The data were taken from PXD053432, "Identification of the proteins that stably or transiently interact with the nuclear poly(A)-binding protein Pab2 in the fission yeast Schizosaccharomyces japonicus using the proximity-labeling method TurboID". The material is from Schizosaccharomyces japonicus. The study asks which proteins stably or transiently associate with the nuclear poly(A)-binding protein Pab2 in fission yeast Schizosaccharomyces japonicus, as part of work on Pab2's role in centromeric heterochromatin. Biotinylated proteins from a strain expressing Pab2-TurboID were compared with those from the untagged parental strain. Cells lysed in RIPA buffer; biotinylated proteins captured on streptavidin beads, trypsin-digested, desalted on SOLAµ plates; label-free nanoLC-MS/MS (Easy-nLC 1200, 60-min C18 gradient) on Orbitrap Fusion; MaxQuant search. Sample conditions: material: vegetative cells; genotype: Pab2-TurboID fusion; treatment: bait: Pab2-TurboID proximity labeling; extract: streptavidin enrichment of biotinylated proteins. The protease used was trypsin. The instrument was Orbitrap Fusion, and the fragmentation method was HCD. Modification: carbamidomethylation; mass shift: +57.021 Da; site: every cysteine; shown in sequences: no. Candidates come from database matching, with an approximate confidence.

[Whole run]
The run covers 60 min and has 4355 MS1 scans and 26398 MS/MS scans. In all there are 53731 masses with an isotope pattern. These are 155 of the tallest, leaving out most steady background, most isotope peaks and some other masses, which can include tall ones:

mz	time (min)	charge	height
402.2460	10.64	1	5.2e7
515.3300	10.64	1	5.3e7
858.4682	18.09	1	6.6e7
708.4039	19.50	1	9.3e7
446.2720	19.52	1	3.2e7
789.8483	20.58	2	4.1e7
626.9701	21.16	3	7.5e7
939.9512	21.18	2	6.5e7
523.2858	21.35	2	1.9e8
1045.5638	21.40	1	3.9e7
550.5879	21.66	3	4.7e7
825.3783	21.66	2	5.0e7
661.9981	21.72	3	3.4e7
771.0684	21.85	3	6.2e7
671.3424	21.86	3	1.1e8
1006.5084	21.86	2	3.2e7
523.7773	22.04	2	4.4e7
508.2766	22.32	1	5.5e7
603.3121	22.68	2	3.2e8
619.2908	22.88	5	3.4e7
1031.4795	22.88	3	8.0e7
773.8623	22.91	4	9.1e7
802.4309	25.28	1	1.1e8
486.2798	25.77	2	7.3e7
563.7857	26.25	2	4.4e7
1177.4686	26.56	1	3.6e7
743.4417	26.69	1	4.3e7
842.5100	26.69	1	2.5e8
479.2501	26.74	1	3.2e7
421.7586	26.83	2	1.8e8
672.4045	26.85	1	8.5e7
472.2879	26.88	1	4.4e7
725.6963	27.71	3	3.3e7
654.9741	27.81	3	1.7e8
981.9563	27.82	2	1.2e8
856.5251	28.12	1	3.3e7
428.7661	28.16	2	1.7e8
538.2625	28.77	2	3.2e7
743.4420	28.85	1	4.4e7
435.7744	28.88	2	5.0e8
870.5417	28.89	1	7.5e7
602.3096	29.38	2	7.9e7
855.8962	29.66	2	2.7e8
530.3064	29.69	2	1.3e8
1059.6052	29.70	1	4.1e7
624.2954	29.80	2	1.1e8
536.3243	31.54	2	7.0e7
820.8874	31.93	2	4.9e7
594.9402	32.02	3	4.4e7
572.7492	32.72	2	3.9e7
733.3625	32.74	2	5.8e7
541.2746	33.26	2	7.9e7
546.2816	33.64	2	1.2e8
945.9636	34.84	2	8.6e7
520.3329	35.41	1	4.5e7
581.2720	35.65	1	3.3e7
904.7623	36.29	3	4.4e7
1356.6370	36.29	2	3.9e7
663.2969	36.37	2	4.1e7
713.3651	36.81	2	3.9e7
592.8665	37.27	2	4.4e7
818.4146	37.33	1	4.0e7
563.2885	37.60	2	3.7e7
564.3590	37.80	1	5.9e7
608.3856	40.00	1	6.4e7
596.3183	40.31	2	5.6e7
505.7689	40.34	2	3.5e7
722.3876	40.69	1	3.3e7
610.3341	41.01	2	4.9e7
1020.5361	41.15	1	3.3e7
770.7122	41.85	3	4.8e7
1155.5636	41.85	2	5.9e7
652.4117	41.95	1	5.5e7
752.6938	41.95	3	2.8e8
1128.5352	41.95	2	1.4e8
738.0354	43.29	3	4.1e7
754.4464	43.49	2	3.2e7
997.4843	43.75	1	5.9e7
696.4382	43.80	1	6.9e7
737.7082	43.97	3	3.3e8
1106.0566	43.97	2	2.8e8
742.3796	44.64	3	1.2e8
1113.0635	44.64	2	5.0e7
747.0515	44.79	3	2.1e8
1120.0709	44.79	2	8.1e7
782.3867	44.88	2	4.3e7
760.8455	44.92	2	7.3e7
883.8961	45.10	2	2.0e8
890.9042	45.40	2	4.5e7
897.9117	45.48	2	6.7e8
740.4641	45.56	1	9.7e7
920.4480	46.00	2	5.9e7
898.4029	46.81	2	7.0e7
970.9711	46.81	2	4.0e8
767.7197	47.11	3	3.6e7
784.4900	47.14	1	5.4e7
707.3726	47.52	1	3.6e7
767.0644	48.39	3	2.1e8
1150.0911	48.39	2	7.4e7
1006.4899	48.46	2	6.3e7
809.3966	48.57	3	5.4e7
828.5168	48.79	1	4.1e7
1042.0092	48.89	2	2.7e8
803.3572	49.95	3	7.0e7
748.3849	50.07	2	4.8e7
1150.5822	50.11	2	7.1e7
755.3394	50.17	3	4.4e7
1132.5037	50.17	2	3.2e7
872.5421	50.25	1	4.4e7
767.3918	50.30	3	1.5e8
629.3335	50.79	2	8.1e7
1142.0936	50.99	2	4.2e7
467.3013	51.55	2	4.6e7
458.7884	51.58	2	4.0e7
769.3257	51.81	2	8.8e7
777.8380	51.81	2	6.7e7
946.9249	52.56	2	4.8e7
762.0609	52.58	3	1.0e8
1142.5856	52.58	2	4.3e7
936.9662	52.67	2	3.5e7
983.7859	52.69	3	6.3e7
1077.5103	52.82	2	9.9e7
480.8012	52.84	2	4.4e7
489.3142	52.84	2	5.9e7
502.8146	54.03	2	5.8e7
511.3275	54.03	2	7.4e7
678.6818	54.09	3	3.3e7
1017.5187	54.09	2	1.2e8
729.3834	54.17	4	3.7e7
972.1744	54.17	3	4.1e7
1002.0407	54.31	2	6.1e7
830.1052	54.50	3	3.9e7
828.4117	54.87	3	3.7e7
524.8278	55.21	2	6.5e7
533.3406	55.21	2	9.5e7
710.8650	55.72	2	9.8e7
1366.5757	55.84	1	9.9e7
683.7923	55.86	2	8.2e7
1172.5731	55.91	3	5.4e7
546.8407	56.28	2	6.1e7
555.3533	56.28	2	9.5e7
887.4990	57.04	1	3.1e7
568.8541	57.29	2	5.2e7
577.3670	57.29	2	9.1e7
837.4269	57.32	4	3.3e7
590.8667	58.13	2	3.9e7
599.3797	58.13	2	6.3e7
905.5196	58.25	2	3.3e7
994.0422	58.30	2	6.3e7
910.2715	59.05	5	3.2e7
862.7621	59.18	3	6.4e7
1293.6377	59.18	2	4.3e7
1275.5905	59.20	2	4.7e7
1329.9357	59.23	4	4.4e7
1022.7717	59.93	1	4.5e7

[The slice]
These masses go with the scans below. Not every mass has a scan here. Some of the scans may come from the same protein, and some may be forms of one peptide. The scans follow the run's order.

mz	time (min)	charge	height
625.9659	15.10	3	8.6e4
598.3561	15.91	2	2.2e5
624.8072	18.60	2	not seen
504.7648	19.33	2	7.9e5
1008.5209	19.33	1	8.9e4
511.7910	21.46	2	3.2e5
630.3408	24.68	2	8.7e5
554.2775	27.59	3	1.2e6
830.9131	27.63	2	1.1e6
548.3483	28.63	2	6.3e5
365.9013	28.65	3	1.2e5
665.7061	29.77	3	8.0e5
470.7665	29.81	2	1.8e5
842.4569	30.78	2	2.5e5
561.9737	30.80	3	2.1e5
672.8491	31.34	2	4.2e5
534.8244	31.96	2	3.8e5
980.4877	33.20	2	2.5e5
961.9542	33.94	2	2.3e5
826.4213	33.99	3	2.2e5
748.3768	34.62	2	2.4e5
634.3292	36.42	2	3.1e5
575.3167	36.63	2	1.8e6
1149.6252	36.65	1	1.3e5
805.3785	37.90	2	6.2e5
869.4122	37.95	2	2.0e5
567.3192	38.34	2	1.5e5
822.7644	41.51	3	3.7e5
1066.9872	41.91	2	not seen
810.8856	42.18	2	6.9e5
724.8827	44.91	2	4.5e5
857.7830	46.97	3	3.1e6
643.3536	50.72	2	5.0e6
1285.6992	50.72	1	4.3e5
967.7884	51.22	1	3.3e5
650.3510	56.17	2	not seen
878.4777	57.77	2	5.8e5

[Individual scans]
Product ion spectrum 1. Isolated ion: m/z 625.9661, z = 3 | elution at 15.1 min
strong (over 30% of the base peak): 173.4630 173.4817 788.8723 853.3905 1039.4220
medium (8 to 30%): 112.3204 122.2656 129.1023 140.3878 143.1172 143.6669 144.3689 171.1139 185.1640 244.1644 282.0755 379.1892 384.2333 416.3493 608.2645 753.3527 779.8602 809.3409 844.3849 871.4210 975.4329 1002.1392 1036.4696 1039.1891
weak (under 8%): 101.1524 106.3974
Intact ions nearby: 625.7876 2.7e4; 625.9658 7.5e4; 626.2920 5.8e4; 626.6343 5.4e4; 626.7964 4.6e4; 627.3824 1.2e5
Peak identities: 129.1023: y1-H2O+ | 143.1172: a2+ | 171.1139: b2+ | 753.3527: y12++ | 779.8602: y13-H2O++ | 788.8723: y13++ | 844.3849: y14-H2O++ | 853.3905: y14++
Possible sequences:
1. AVEATEEHDDEHRPIK: 0.60

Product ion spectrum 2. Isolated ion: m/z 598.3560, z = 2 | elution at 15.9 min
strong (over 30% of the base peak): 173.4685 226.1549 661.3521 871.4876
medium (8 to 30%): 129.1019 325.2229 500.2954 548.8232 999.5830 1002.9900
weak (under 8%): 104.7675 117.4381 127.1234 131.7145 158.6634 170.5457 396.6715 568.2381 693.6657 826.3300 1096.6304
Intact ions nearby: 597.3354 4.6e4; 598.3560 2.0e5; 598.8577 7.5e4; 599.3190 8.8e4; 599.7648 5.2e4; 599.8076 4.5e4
Peak identities: 129.1019: y1-H2O+ | 226.1549: internal PK | 325.2229: b3+ | 500.2954: y9++ | 548.8232: y10++ | 661.3521: y6+ | 871.4876: y8+ | 999.5830: y9+ | 1096.6304: y10+
Possible sequences:
1. VPKPIPQTSTK: 0.90

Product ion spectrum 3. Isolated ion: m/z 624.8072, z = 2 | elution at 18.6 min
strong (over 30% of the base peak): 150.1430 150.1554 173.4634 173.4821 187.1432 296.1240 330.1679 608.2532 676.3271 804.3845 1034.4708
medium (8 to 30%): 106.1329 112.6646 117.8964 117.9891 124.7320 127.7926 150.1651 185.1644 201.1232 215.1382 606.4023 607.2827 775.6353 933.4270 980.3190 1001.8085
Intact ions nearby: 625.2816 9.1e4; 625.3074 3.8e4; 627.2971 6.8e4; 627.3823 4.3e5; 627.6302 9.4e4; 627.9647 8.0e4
Peak identities: 187.1432: a2+ | 215.1382: b2+ | 676.3271: y6+ | 804.3845: y7+ | 933.4270: y8+ | 1034.4708: y9+
Possible sequences:
1. TLTEQEDASVR: 0.90

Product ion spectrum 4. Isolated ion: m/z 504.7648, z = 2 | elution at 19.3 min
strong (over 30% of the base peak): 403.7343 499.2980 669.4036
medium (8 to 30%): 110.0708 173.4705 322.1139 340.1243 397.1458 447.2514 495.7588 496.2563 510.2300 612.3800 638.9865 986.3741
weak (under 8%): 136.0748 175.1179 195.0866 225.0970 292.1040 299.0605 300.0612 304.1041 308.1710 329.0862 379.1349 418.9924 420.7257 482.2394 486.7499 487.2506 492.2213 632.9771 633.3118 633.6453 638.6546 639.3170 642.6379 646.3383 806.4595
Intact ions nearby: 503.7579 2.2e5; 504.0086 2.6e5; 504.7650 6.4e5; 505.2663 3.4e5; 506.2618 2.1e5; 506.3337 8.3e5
Peak identities: 110.0708: immonium H | 175.1179: y1+ | 195.0866: internal HG | 225.0970: internal SH | 308.1710: internal HGI | 322.1139: b3-H2O+ | 340.1243: b3+ | 379.1349: b4-H2O+ | 397.1458: b4+ | 403.7343: y7++ | 447.2514: y8++ | 492.2213: b5-H2O+ | 495.7588: parent-H2O++ | 499.2980: y4+ | 510.2300: b5+ | 612.3800: y5+ | 669.4036: y6+ | 806.4595: y7+
Possible sequences:
1. DSHGIPQVR: 0.99

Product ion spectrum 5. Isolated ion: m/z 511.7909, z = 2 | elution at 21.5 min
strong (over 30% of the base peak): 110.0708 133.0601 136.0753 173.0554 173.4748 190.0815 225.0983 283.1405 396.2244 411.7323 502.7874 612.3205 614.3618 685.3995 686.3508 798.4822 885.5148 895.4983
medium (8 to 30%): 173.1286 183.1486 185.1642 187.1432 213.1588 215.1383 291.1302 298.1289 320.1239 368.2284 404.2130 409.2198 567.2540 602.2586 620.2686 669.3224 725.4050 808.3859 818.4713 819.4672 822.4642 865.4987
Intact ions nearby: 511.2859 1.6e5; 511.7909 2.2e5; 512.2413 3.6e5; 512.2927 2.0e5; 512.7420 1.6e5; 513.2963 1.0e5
Peak identities: 110.0708: immonium H | 225.0983: b2+ | 409.2198: b4+ | 502.7874: parent-H2O++ | 614.3618: y6+ | 685.3995: y7+ | 798.4822: y8+ | 885.5148: y9+
Possible sequences:
1. HSLAPASLAR: 0.90

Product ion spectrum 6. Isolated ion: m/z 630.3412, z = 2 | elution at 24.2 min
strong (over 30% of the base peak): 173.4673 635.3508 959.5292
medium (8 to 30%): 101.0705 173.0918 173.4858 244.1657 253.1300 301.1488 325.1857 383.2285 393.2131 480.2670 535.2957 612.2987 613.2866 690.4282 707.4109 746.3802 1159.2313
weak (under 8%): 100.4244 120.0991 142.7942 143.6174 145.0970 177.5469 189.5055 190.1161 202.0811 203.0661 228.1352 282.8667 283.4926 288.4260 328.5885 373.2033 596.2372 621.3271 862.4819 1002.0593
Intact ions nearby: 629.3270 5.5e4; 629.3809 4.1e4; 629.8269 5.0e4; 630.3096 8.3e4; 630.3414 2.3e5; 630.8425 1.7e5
Peak identities: 101.0705: immonium Q | 145.0970: a2+ | 173.0918: b2+ | 228.1352: internal VQ | 253.1300: y2+ | 301.1488: b3+ | 325.1857: internal QPV | 373.2033: y7-H2O++ | 383.2285: internal PIAT | 480.2670: y9++ | 535.2957: y10-H2O++ | 621.3271: parent-H2O++ | 635.3508: y6+ | 746.3802: y7-NH3+ | 862.4819: y8+ | 959.5292: y9+
Possible sequences:
1. TAQPVQPIATPH: 0.85

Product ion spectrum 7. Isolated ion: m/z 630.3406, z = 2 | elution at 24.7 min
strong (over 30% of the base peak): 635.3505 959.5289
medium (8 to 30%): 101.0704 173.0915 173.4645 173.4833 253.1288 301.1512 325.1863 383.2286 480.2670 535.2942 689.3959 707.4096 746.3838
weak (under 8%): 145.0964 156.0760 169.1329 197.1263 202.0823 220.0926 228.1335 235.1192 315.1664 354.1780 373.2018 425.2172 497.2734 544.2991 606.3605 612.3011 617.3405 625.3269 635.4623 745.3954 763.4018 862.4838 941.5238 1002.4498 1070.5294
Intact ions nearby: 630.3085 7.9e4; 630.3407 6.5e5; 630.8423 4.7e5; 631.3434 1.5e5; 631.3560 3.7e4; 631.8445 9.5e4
Same precursor as scan 6. Shared peaks include scan 6's b2+, b3+, y2+, y6+, y8+, y9+ and y9++.
Peak identities: 101.0704: immonium Q | 145.0964: a2+ | 156.0760: y1+ | 169.1329: internal PV-CO | 173.0915: b2+ | 197.1263: internal PV | 228.1335: internal VQ | 235.1192: y2-H2O+ | 253.1288: y2+ | 301.1512: b3+ | 325.1863: internal QPV | 354.1780: y3+ | 373.2018: y7-H2O++ | 383.2286: internal PIAT | 425.2172: y4+ | 480.2670: y9++ | 497.2734: b5+ | 535.2942: y10-H2O++ | 544.2991: y10++ | 606.3605: internal PVQPIA | 617.3405: y6-H2O+ | 625.3269: b6+ | 635.3505: y6+ | 745.3954: y7-H2O+ | 746.3838: y7-NH3+ | 763.4018: y7+ | 862.4838: y8+ | 941.5238: y9-H2O+ | 959.5289: y9+
Possible sequences:
1. TAQPVQPIATPH: 0.99

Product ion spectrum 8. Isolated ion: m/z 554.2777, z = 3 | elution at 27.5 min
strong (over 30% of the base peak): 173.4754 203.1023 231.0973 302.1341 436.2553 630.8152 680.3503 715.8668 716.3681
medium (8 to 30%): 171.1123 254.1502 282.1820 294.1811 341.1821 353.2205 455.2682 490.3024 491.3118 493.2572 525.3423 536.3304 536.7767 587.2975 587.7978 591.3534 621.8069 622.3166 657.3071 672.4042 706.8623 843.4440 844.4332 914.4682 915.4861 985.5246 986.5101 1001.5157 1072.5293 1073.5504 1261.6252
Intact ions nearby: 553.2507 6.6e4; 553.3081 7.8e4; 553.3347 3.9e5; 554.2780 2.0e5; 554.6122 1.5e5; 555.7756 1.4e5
Peak identities: 171.1123: internal AV | 203.1023: a2+ | 231.0973: b2+ | 294.1811: y2+ | 302.1341: b3+ | 490.3024: y4+ | 493.2572: y9++ | 536.7767: y10++ | 587.2975: y11++ | 587.7978: y11++ M+1 | 591.3534: y5+ | 621.8069: y12-H2O++ | 630.8152: y12++ | 680.3503: y13++ | 706.8623: y14-H2O++ | 715.8668: y14++ | 716.3681: y14++ M+1 | 843.4440: y7+ | 914.4682: y8+ | 985.5246: y9+ | 1072.5293: y10+
Possible sequences:
1. TEAVSTSAADHTPVFK: 0.99

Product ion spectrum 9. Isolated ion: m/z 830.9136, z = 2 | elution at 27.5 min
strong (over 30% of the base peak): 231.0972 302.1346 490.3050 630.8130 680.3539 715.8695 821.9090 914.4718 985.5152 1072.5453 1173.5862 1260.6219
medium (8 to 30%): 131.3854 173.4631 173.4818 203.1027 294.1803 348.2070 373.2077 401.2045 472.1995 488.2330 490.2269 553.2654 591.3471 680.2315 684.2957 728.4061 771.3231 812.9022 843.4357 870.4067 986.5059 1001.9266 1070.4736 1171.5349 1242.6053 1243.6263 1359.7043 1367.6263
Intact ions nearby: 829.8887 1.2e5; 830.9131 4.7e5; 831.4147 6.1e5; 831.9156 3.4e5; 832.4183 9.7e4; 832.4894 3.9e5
Same neutral mass as scan 8, at another charge and at about the same time. Shared peaks include that scan's y5+, y7+, y8+, y9+, y10+, y12++, y13++ and y14++.
Peak identities: 203.1027: a2+ | 231.0972: b2+ | 294.1803: y2+ | 302.1346: b3+ | 373.2077: a4+ | 401.2045: b4+ | 488.2330: b5+ | 490.3050: y4+ | 591.3471: y5+ | 630.8130: y12++ | 680.3539: y13++ | 715.8695: y14++ | 728.4061: y6+ | 821.9090: parent-H2O++ | 843.4357: y7+ | 914.4718: y8+ | 985.5152: y9+ | 1070.4736: b11+ | 1072.5453: y10+ | 1171.5349: b12+ | 1173.5862: y11+ | 1242.6053: y12-H2O+ | 1260.6219: y12+ | 1359.7043: y13+ | 1367.6263: b14+
Possible sequences:
1. TEAVSTSAADHTPVFK: 0.99

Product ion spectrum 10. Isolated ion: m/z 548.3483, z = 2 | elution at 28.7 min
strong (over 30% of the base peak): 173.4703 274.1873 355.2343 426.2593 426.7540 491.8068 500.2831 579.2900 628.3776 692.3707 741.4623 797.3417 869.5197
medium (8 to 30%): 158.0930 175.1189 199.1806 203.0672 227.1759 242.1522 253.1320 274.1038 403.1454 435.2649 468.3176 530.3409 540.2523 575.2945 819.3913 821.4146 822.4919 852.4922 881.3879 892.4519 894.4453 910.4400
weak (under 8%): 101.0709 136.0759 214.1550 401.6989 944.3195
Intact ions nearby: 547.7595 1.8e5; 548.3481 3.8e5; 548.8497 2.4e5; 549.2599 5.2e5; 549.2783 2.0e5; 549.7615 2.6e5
Peak identities: 101.0709: immonium Q | 158.0930: y1-NH3+ | 175.1189: y1+ | 199.1806: a2+ | 214.1550: internal LQ-CO | 227.1759: b2+ | 242.1522: internal LQ | 274.1873: y2+ | 355.2343: b3+ | 426.2593: y7-H2O++ | 426.7540: y7-NH3++ | 435.2649: y7++ | 468.3176: b4+ | 491.8068: y8++ | 500.2831: y4+ | 628.3776: y5+ | 741.4623: y6+ | 852.4922: y7-NH3+ | 869.5197: y7+
Possible sequences:
1. LLQIKPEVR: 0.99
Probable co-eluting peptide: SDAEIEQFR, 2+, precursor 547.76. Ions: 203.0672: b2+ | 274.1038: b3+ | 403.1454: b4+ | 579.2900: y4+ | 692.3707: y5+ | 821.4146: y6+ | 892.4519: y7+

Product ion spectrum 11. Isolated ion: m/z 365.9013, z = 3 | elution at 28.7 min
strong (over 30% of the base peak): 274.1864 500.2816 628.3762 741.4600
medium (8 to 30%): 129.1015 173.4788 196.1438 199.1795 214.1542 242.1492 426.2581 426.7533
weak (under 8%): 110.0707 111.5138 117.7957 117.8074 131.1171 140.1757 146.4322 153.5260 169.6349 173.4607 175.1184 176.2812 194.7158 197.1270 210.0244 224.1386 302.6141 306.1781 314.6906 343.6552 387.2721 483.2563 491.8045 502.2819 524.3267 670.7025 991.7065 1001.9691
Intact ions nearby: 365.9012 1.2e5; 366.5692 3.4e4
The same neutral mass as scan 10, at another charge and at about the same time. Recurring here: scan 10's y1+, y2+, y4+, y5+, y6+ and y8++.
Peak identities: 175.1184: y1+ | 199.1795: a2+ | 214.1542: internal LQ-CO | 242.1492: internal LQ | 274.1864: y2+ | 306.1781: y5-NH3++ | 314.6906: y5++ | 426.2581: y7-H2O++ | 426.7533: y7-NH3++ | 483.2563: y4-NH3+ | 491.8045: y8++ | 500.2816: y4+ | 628.3762: y5+ | 741.4600: y6+
Possible sequences:
1. LLQIKPEVR: 0.98

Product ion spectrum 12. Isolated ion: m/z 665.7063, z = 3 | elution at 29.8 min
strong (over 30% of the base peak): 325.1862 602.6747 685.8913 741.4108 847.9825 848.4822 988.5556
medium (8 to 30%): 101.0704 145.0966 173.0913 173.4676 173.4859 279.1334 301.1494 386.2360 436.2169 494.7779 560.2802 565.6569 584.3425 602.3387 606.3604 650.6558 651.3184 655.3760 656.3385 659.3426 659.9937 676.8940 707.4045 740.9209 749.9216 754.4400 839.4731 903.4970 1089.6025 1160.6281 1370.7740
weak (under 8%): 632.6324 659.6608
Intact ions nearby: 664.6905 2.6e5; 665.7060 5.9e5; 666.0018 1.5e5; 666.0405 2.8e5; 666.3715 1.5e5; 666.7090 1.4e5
Against scan 6, the neutral mass is about 735.43 Da heavier. The peaks in common include that scan's b2+ and b3+. Shifted by that mass, divided by the ion's charge: scan 6's y2+ to 988.5556 (y10+ here), y6+ to 1370.7740 (y14+ here), y9++ to 847.9825 (y17++ here).
Peak identities: 101.0704: immonium Q | 145.0966: y3++ | 173.0913: b2+ | 301.1494: b3+ | 325.1862: internal QPV | 386.2360: y4+ | 494.7779: y10++ | 565.6569: y17+++ | 584.3425: y6+ | 606.3604: internal PVQPIA | 655.3760: y7+ | 676.8940: y14-H2O++ | 685.8913: y14++ | 740.9209: y15-H2O++ | 741.4108: y15-NH3++ | 749.9216: y15++ | 754.4400: y8+ | 839.4731: y17-NH3++ | 847.9825: y17++ | 848.4822: y17++ M+1 | 903.4970: y18-NH3++ | 988.5556: y10+ | 1089.6025: y11+ | 1160.6281: y12+ | 1370.7740: y14+
Possible sequences:
1. TAQPVQPIATPHVAPTPAAK: 0.99

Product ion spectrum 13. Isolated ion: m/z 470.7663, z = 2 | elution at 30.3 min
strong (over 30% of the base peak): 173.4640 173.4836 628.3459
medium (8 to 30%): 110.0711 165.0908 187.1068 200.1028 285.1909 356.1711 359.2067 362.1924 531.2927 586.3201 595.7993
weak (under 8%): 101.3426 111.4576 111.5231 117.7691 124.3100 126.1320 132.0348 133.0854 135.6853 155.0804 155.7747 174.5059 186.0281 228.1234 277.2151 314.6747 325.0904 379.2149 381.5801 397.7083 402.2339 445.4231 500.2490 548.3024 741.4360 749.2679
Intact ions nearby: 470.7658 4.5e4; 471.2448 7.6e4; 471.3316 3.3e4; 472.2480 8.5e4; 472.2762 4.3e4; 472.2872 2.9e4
Peak identities: 200.1028: b3+ | 314.6747: y5++ | 531.2927: y4+ | 628.3459: y5+ | 741.4360: y6+
Possible sequences:
1. AGALPPTWK: 0.90

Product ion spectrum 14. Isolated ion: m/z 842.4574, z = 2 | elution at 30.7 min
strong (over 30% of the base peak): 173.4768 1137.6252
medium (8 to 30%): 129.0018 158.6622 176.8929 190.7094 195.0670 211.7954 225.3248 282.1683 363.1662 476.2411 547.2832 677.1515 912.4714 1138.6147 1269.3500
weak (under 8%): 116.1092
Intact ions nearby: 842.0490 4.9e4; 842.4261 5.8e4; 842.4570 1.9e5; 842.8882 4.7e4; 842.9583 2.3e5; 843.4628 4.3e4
Peak identities: 363.1662: b3+ | 476.2411: b4+ | 547.2832: b5+ | 912.4714: y9+ | 1137.6252: y11+
Possible sequences:
1. SFQLAPKPEAPNAVSK: 0.90

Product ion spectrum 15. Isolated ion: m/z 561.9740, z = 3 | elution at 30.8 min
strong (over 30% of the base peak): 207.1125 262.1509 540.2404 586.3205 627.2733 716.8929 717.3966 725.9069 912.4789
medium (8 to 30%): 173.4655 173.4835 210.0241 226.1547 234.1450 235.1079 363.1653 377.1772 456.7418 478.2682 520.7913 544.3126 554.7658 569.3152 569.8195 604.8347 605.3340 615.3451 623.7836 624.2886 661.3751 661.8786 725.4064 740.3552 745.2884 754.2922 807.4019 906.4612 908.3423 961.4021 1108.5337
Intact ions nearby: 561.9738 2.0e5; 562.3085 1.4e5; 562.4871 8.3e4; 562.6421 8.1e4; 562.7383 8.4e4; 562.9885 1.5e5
Peak identities: 207.1125: a2+ | 234.1450: y2+ | 235.1079: b2+ | 363.1653: b3+ | 456.7418: y9++ | 520.7913: y10++ | 569.3152: y11++ | 569.8195: y11++ M+1 | 604.8347: y12++ | 605.3340: y12++ M+1 | 615.3451: y6+ | 661.3751: y13++ | 661.8786: y13++ M+1 | 725.4064: y14++ | 912.4789: y9+
Possible sequences:
1. SFQLAPKPEAPNAVSK: 0.99

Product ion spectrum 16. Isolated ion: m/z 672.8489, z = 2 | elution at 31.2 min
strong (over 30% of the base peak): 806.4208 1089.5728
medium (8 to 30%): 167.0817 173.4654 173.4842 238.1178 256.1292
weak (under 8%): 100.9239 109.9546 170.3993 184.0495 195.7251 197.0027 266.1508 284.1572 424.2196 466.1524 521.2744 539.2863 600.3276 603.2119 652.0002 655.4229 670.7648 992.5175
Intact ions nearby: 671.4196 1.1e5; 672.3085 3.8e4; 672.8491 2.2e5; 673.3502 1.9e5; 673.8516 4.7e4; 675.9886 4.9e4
Peak identities: 167.0817: b2-H2O+ | 238.1178: b3-H2O+ | 256.1292: b3+ | 521.2744: b6-H2O+ | 539.2863: b6+ | 806.4208: y8+ | 992.5175: y10+ | 1089.5728: y11+
Possible sequences:
1. PSAPSVPAASTGFR: 0.60

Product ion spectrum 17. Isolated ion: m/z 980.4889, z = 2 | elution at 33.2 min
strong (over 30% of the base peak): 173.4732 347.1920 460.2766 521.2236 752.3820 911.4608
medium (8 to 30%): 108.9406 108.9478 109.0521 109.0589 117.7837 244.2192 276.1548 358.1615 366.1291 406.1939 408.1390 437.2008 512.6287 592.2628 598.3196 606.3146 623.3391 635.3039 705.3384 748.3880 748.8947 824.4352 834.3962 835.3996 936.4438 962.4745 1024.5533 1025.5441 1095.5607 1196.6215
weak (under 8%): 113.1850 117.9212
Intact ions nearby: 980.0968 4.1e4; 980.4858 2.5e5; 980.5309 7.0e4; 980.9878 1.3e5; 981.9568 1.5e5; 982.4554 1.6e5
Peak identities: 366.1291: b3+ | 598.3196: y6+ | 748.3880: y15++ | 748.8947: y15++ M+1 | 824.4352: y8+ | 911.4608: y9+ | 936.4438: b9+ | 1024.5533: y10+ | 1095.5607: y11+ | 1196.6215: y12+
Possible sequences:
1. YSDVPTTTAISPEPASPAR: 0.90

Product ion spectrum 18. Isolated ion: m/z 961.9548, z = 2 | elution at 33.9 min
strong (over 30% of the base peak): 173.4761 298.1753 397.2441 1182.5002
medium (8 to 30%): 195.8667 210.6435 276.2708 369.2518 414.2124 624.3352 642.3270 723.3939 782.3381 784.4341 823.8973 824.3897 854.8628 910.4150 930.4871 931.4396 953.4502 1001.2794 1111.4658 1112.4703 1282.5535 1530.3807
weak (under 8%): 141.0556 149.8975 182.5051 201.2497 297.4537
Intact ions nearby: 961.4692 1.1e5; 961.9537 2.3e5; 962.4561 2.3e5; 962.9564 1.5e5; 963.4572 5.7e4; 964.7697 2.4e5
Peak identities: 298.1753: b3+ | 369.2518: a4+ | 397.2441: b4+ | 624.3352: b7-H2O+ | 723.3939: b8-H2O+ | 953.4502: parent-NH3++ | 1111.4658: y10+ | 1112.4703: y10+ M+1 | 1182.5002: y11+
Possible sequences:
1. SPLVSGTVASNEMEESASK: 0.60

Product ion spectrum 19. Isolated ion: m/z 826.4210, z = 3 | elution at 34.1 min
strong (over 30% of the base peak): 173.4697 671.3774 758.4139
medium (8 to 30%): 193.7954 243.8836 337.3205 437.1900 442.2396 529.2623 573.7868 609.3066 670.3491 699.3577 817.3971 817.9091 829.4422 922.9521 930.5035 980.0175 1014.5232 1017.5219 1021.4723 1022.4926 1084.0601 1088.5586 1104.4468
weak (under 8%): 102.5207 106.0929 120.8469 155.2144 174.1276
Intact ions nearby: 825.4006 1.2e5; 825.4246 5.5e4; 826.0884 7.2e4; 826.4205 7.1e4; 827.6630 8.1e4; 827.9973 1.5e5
Peak identities: 529.2623: b6+ | 671.3774: y6+ | 758.4139: y7+ | 829.4422: y8+ | 930.5035: y9+ | 1014.5232: b11-H2O+ | 1017.5219: y10+ | 1088.5586: y11+
Possible sequences:
1. TAPTTGTTTSLASGAAASTASPSALQR: 0.90

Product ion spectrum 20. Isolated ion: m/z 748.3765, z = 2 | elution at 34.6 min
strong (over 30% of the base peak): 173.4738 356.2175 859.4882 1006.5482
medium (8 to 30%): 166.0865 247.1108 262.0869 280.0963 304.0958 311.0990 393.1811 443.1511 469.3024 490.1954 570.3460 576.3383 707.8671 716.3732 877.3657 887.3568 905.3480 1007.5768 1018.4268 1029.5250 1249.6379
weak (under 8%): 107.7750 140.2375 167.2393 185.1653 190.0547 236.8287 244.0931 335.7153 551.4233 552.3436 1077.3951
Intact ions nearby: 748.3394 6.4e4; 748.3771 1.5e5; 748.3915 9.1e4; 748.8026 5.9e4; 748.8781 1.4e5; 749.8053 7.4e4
Peak identities: 247.1108: b2+ | 490.1954: b4+ | 576.3383: y5+ | 716.3732: parent-CH4SO++ | 859.4882: y8+ | 1006.5482: y9+ | 1249.6379: y11+
Possible sequences:
1. VM[Oxidation]NEFPSVQVTTK: 0.90

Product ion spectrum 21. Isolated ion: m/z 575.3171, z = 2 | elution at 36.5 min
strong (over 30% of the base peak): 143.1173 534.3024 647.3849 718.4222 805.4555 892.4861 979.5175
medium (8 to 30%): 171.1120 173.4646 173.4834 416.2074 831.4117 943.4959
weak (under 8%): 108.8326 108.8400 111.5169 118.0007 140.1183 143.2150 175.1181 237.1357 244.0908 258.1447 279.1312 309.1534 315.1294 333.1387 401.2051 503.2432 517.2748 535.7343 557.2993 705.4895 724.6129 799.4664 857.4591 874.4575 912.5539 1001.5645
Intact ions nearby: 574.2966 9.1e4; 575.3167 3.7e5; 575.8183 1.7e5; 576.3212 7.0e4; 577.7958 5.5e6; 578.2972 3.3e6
Peak identities: 143.1173: a2+ | 171.1120: b2+ | 175.1181: y1+ | 258.1447: b3+ | 333.1387: internal SSSA | 503.2432: b6+ | 517.2748: y4-NH3+ | 534.3024: y4+ | 647.3849: y5+ | 718.4222: y6+ | 805.4555: y7+ | 892.4861: y8+ | 979.5175: y9+
Possible sequences:
1. GISSSALPYVR: 0.99

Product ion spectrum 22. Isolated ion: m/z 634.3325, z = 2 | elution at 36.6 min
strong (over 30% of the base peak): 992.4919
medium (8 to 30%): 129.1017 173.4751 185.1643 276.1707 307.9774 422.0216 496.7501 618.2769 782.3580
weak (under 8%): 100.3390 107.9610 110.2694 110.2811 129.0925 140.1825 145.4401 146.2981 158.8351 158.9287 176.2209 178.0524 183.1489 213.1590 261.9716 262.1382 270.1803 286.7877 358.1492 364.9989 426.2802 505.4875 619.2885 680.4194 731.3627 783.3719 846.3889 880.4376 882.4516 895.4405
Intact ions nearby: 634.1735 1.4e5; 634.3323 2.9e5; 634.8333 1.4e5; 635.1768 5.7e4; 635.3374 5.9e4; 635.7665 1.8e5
Peak identities: 129.1017: y1-H2O+ | 262.1382: y2+ | 276.1707: b2+ | 496.7501: y8++ | 618.2769: internal PIYDE | 619.2885: y5+ | 731.3627: internal PIYDEL | 782.3580: y6+ | 895.4405: y7+ | 992.4919: y8+
Possible sequences:
1. FKPIYDELDK: 0.99

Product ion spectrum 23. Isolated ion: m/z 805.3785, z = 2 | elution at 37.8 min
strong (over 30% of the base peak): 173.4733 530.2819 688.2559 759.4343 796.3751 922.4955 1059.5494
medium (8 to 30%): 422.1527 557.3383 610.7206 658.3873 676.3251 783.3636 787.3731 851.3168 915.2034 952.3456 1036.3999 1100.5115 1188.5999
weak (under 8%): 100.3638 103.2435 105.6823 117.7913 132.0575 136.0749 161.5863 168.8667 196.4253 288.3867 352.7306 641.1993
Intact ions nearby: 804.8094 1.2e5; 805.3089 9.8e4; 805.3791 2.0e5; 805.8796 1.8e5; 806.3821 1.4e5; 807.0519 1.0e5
Peak identities: 136.0749: immonium Y | 422.1527: b3+ | 530.2819: y9++ | 557.3383: y5+ | 658.3873: y6+ | 676.3251: y11++ | 688.2559: b5+ | 759.4343: y7+ | 796.3751: parent-H2O++ | 851.3168: b6+ | 922.4955: y8+ | 1059.5494: y9+ | 1188.5999: y10+
Possible sequences:
1. [Acetyl]-SEYEHYTTPLTAR: 0.99

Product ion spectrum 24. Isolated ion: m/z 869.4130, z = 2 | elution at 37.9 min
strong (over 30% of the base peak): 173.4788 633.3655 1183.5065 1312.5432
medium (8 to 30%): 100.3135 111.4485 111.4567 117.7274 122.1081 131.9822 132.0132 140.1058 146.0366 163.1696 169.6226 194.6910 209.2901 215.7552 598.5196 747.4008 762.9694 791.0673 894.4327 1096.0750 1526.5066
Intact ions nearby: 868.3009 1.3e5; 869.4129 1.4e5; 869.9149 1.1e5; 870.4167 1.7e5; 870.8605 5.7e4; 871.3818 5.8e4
Peak identities: 633.3655: y5+ | 747.4008: y6+ | 894.4327: y7+ | 1183.5065: y9+ | 1312.5432: y10+
Possible sequences:
1. IAIQECEM[Oxidation]NPEFIK: 0.90

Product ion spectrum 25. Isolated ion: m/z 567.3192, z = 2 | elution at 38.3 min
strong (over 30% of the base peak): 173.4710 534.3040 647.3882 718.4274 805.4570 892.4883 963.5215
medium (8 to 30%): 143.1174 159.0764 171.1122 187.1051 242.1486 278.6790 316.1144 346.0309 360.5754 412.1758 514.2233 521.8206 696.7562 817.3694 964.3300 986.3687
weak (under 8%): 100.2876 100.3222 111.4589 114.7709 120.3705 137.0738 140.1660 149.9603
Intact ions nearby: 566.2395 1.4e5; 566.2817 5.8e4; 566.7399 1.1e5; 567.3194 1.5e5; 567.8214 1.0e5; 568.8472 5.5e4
Peak identities: 143.1174: a2+ | 159.0764: internal AS | 171.1122: b2+ | 242.1486: b3+ | 534.3040: y4+ | 647.3882: y5+ | 718.4274: y6+ | 805.4570: y7+ | 892.4883: y8+ | 963.5215: y9+
Possible sequences:
1. GIASSALPYVR: 0.99

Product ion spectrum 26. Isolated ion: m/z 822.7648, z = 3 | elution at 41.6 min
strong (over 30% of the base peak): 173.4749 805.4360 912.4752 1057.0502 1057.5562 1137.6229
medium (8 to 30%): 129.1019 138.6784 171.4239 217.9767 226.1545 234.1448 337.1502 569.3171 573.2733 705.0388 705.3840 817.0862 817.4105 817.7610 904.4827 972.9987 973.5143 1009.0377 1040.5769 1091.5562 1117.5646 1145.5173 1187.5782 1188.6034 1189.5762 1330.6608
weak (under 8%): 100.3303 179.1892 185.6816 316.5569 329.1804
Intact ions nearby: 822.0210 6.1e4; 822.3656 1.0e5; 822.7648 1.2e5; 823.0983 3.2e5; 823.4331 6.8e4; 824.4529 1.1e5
Against scan 14, this peptide measures about 782.37 Da heavier. The peaks in common include scan 14's y9+ and y11+. Moved by the same mass: that scan's b3+ to 1145.5173 (b11+ here).
Peak identities: 129.1019: y1-H2O+ | 234.1448: y2+ | 337.1502: b3-NH3+ | 569.3171: y11++ | 573.2733: b11++ | 705.0388: y21+++ | 817.0862: parent-NH3+++ | 912.4752: y9+ | 972.9987: y19++ | 1040.5769: y10+ | 1057.0502: y21++ | 1057.5562: y21++ M+1 | 1137.6229: y11+ | 1145.5173: b11+
Possible sequences:
1. [Gln->pyro-Glu]-QNKPAGGFSFQLAPKPEAPNAVSK: 0.90

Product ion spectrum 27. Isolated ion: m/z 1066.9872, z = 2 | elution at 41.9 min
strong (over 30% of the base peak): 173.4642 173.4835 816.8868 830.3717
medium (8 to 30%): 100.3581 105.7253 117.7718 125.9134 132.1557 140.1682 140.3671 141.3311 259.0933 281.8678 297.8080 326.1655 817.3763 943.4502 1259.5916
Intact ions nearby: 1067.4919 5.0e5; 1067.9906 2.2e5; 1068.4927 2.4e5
Peak identities: 816.8868: y15++ | 830.3717: y8+ | 943.4502: y9+ | 1259.5916: y12+
Possible sequences:
1. ELEEPFETSQIGSSAM[Oxidation]AYK: 0.60

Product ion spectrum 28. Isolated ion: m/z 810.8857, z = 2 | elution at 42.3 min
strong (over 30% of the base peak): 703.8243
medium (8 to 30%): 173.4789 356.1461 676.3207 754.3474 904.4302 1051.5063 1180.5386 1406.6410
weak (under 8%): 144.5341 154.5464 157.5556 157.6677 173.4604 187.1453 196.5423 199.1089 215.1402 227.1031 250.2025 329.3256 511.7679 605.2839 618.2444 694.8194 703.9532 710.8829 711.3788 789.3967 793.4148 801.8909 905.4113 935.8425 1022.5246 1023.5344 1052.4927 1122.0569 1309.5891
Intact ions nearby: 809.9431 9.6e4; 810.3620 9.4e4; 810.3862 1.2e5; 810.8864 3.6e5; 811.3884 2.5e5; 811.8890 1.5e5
Peak identities: 187.1453: a2+ | 199.1089: internal TP | 215.1402: b2+ | 227.1031: internal PE | 356.1461: internal PEE | 605.2839: y5+ | 618.2444: internal PEEFD | 676.3207: y6+ | 694.8194: y12-H2O++ | 703.8243: y12++ | 754.3474: y13++ | 789.3967: y7+ | 801.8909: parent-H2O++ | 904.4302: y8+ | 1051.5063: y9+ | 1180.5386: y10+ | 1309.5891: y11+ | 1406.6410: y12+
Possible sequences:
1. ITPEEFDIAAEEEK: 0.99

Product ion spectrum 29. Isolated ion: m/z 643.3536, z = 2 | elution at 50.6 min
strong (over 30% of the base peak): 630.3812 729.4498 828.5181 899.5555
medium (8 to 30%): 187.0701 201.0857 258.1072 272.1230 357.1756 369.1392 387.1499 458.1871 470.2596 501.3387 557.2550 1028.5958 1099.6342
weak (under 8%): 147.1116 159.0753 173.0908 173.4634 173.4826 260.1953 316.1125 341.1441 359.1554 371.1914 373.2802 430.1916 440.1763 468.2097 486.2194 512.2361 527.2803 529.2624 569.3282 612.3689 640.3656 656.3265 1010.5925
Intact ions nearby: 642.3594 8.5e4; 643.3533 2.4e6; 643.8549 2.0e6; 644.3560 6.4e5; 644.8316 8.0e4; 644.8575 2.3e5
Peak identities: 147.1116: y1+ | 159.0753: a2+ | 173.0908: internal AE-CO | 187.0701: b2+ | 201.0857: internal AE | 258.1072: b3+ | 260.1953: y2+ | 272.1230: internal AEA | 316.1125: internal DAE | 357.1756: internal VEQ | 359.1554: a4+ | 369.1392: b4-H2O+ | 371.1914: internal EQI | 373.2802: y3+ | 387.1499: b4+ | 430.1916: a5+ | 440.1763: b5-H2O+ | 458.1871: b5+ | 470.2596: internal VEQI | 501.3387: y4+ | 529.2624: a6+ | 557.2550: b6+ | 612.3689: y5-H2O+ | 630.3812: y5+ | 656.3265: b7+ | 729.4498: y6+ | 828.5181: y7+ | 899.5555: y8+ | 1010.5925: y9-H2O+ | 1028.5958: y9+ | 1099.6342: y10+
Possible sequences:
1. ADAEAVVEQIIK: 0.99

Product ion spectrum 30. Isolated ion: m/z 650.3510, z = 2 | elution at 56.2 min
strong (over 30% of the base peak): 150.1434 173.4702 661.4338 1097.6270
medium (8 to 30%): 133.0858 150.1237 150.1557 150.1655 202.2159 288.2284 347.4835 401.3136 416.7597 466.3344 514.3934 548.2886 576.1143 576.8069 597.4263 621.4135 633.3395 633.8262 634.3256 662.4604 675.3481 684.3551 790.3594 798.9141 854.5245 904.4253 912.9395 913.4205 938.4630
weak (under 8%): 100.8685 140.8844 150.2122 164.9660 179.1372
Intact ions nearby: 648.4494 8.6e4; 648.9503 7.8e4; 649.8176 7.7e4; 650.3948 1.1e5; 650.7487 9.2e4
Peak identities: nothing assigned
Possible sequences: no confident match

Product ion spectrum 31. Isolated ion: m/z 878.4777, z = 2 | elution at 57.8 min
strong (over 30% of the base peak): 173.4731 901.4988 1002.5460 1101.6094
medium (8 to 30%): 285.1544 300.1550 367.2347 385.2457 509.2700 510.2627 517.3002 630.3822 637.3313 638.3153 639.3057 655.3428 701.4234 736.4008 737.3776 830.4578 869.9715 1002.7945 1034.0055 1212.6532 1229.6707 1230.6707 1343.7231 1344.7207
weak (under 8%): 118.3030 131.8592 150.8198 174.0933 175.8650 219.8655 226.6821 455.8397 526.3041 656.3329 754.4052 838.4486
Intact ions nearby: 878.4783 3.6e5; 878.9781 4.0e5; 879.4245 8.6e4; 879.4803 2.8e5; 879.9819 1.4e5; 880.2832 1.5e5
Peak identities: 285.1544: internal GLN | 300.1550: b3+ | 509.2700: b5-H2O+ | 510.2627: b5-NH3+ | 517.3002: y4+ | 630.3822: y5+ | 637.3313: b6-H2O+ | 638.3153: b6-NH3+ | 655.3428: b6+ | 701.4234: y6+ | 736.4008: b7-H2O+ | 737.3776: b7-NH3+ | 754.4052: b7+ | 830.4578: y7+ | 869.9715: parent-NH3++ | 901.4988: y8+ | 1002.5460: y9+ | 1101.6094: y10+ | 1212.6532: y11-NH3+ | 1229.6707: y11+ | 1230.6707: y11+ M+1 | 1343.7231: y12+ | 1344.7207: y12+ M+1
Possible sequences:
1. ELGLNQVTAEAIEQLK: 0.99

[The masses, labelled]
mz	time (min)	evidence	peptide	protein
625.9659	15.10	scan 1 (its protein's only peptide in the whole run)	AVEATEEHDDEHRPIK (uncertain)	pim1, if the peptide is right (rests on one peptide)
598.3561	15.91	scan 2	VPKPIPQTSTK	nup60
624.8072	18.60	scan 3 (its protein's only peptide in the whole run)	TLTEQEDASVR	rhn1 (rests on one peptide)
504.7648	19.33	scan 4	DSHGIPQVR	rps13b
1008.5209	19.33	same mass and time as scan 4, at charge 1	DSHGIPQVR	rps13b
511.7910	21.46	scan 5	HSLAPASLAR	nup60
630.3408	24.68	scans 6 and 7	TAQPVQPIATPH	nup60
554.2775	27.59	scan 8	TEAVSTSAADHTPVFK	nup60
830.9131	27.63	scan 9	TEAVSTSAADHTPVFK	nup60
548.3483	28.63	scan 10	LLQIKPEVR	HMG box protein (B6K1W0)
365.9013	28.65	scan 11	LLQIKPEVR	HMG box protein (B6K1W0)
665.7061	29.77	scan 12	TAQPVQPIATPHVAPTPAAK	nup60
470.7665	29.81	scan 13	AGALPPTWK	rps13b
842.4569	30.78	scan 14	SFQLAPKPEAPNAVSK	nup60
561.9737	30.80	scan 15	SFQLAPKPEAPNAVSK	nup60
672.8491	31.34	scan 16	PSAPSVPAASTGFR (uncertain)	nup60, if the peptide is right
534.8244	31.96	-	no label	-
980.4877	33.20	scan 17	YSDVPTTTAISPEPASPAR	nup60
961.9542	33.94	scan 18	SPLVSGTVASNEMEESASK (uncertain)	nup60, if the peptide is right
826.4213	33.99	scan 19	TAPTTGTTTSLASGAAASTASPSALQR	nup60
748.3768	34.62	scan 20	VM[Oxidation]NEFPSVQVTTK	HMG box protein (B6K1W0)
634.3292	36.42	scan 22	FKPIYDELDK	ade8
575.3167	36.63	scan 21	GISSSALPYVR	rps13b
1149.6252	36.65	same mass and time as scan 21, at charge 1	GISSSALPYVR	rps13b
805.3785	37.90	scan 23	[Acetyl]-SEYEHYTTPLTAR	ade8
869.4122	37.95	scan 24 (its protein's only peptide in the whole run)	IAIQECEM[Oxidation]NPEFIK	trm112 (rests on one peptide)
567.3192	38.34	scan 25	GIASSALPYVR	a variant or close relative of rps13b
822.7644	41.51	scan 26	[Gln->pyro-Glu]-QNKPAGGFSFQLAPKPEAPNAVSK	nup60
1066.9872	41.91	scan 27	ELEEPFETSQIGSSAM[Oxidation]AYK (uncertain)	ade8, if the peptide is right
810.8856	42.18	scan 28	ITPEEFDIAAEEEK	ade8
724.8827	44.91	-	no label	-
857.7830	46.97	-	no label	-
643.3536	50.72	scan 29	ADAEAVVEQIIK	rps13b
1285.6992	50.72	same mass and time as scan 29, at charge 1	ADAEAVVEQIIK	rps13b
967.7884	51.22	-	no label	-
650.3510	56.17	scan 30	no label	-
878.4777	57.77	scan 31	ELGLNQVTAEAIEQLK	ade8

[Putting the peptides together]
- Scans 2, 5, 6, 7, 8, 9, 12, 14, 15, 17, 19 and 26: 9 peptides of Nucleoporin Nup60 (nup60, B6JYC3). These scans cover residues 146-172, 249-258, 283-301, 420-446, 477-500 and 575-594 of its 726 residues. Scans 16 and 18 may belong here too.
- Scans 4, 13, 21, 25 and 29: 5 peptides of 40S ribosomal protein S13 (rps13b, B6JZU2) or of its close relatives.
- Scans 10, 11 and 20: 2 peptides of HMG box protein (SJAG_02223, B6K1W0). These scans cover residues 292-304 and 347-355 of its 423 residues.
- Scans 22, 23, 28 and 31: 4 peptides of Adenylosuccinate lyase (ade8, B6K1C5). These scans cover residues 2-14, 46-61, 66-79 and 430-439 of its 482 residues. Scan 27 may belong here too.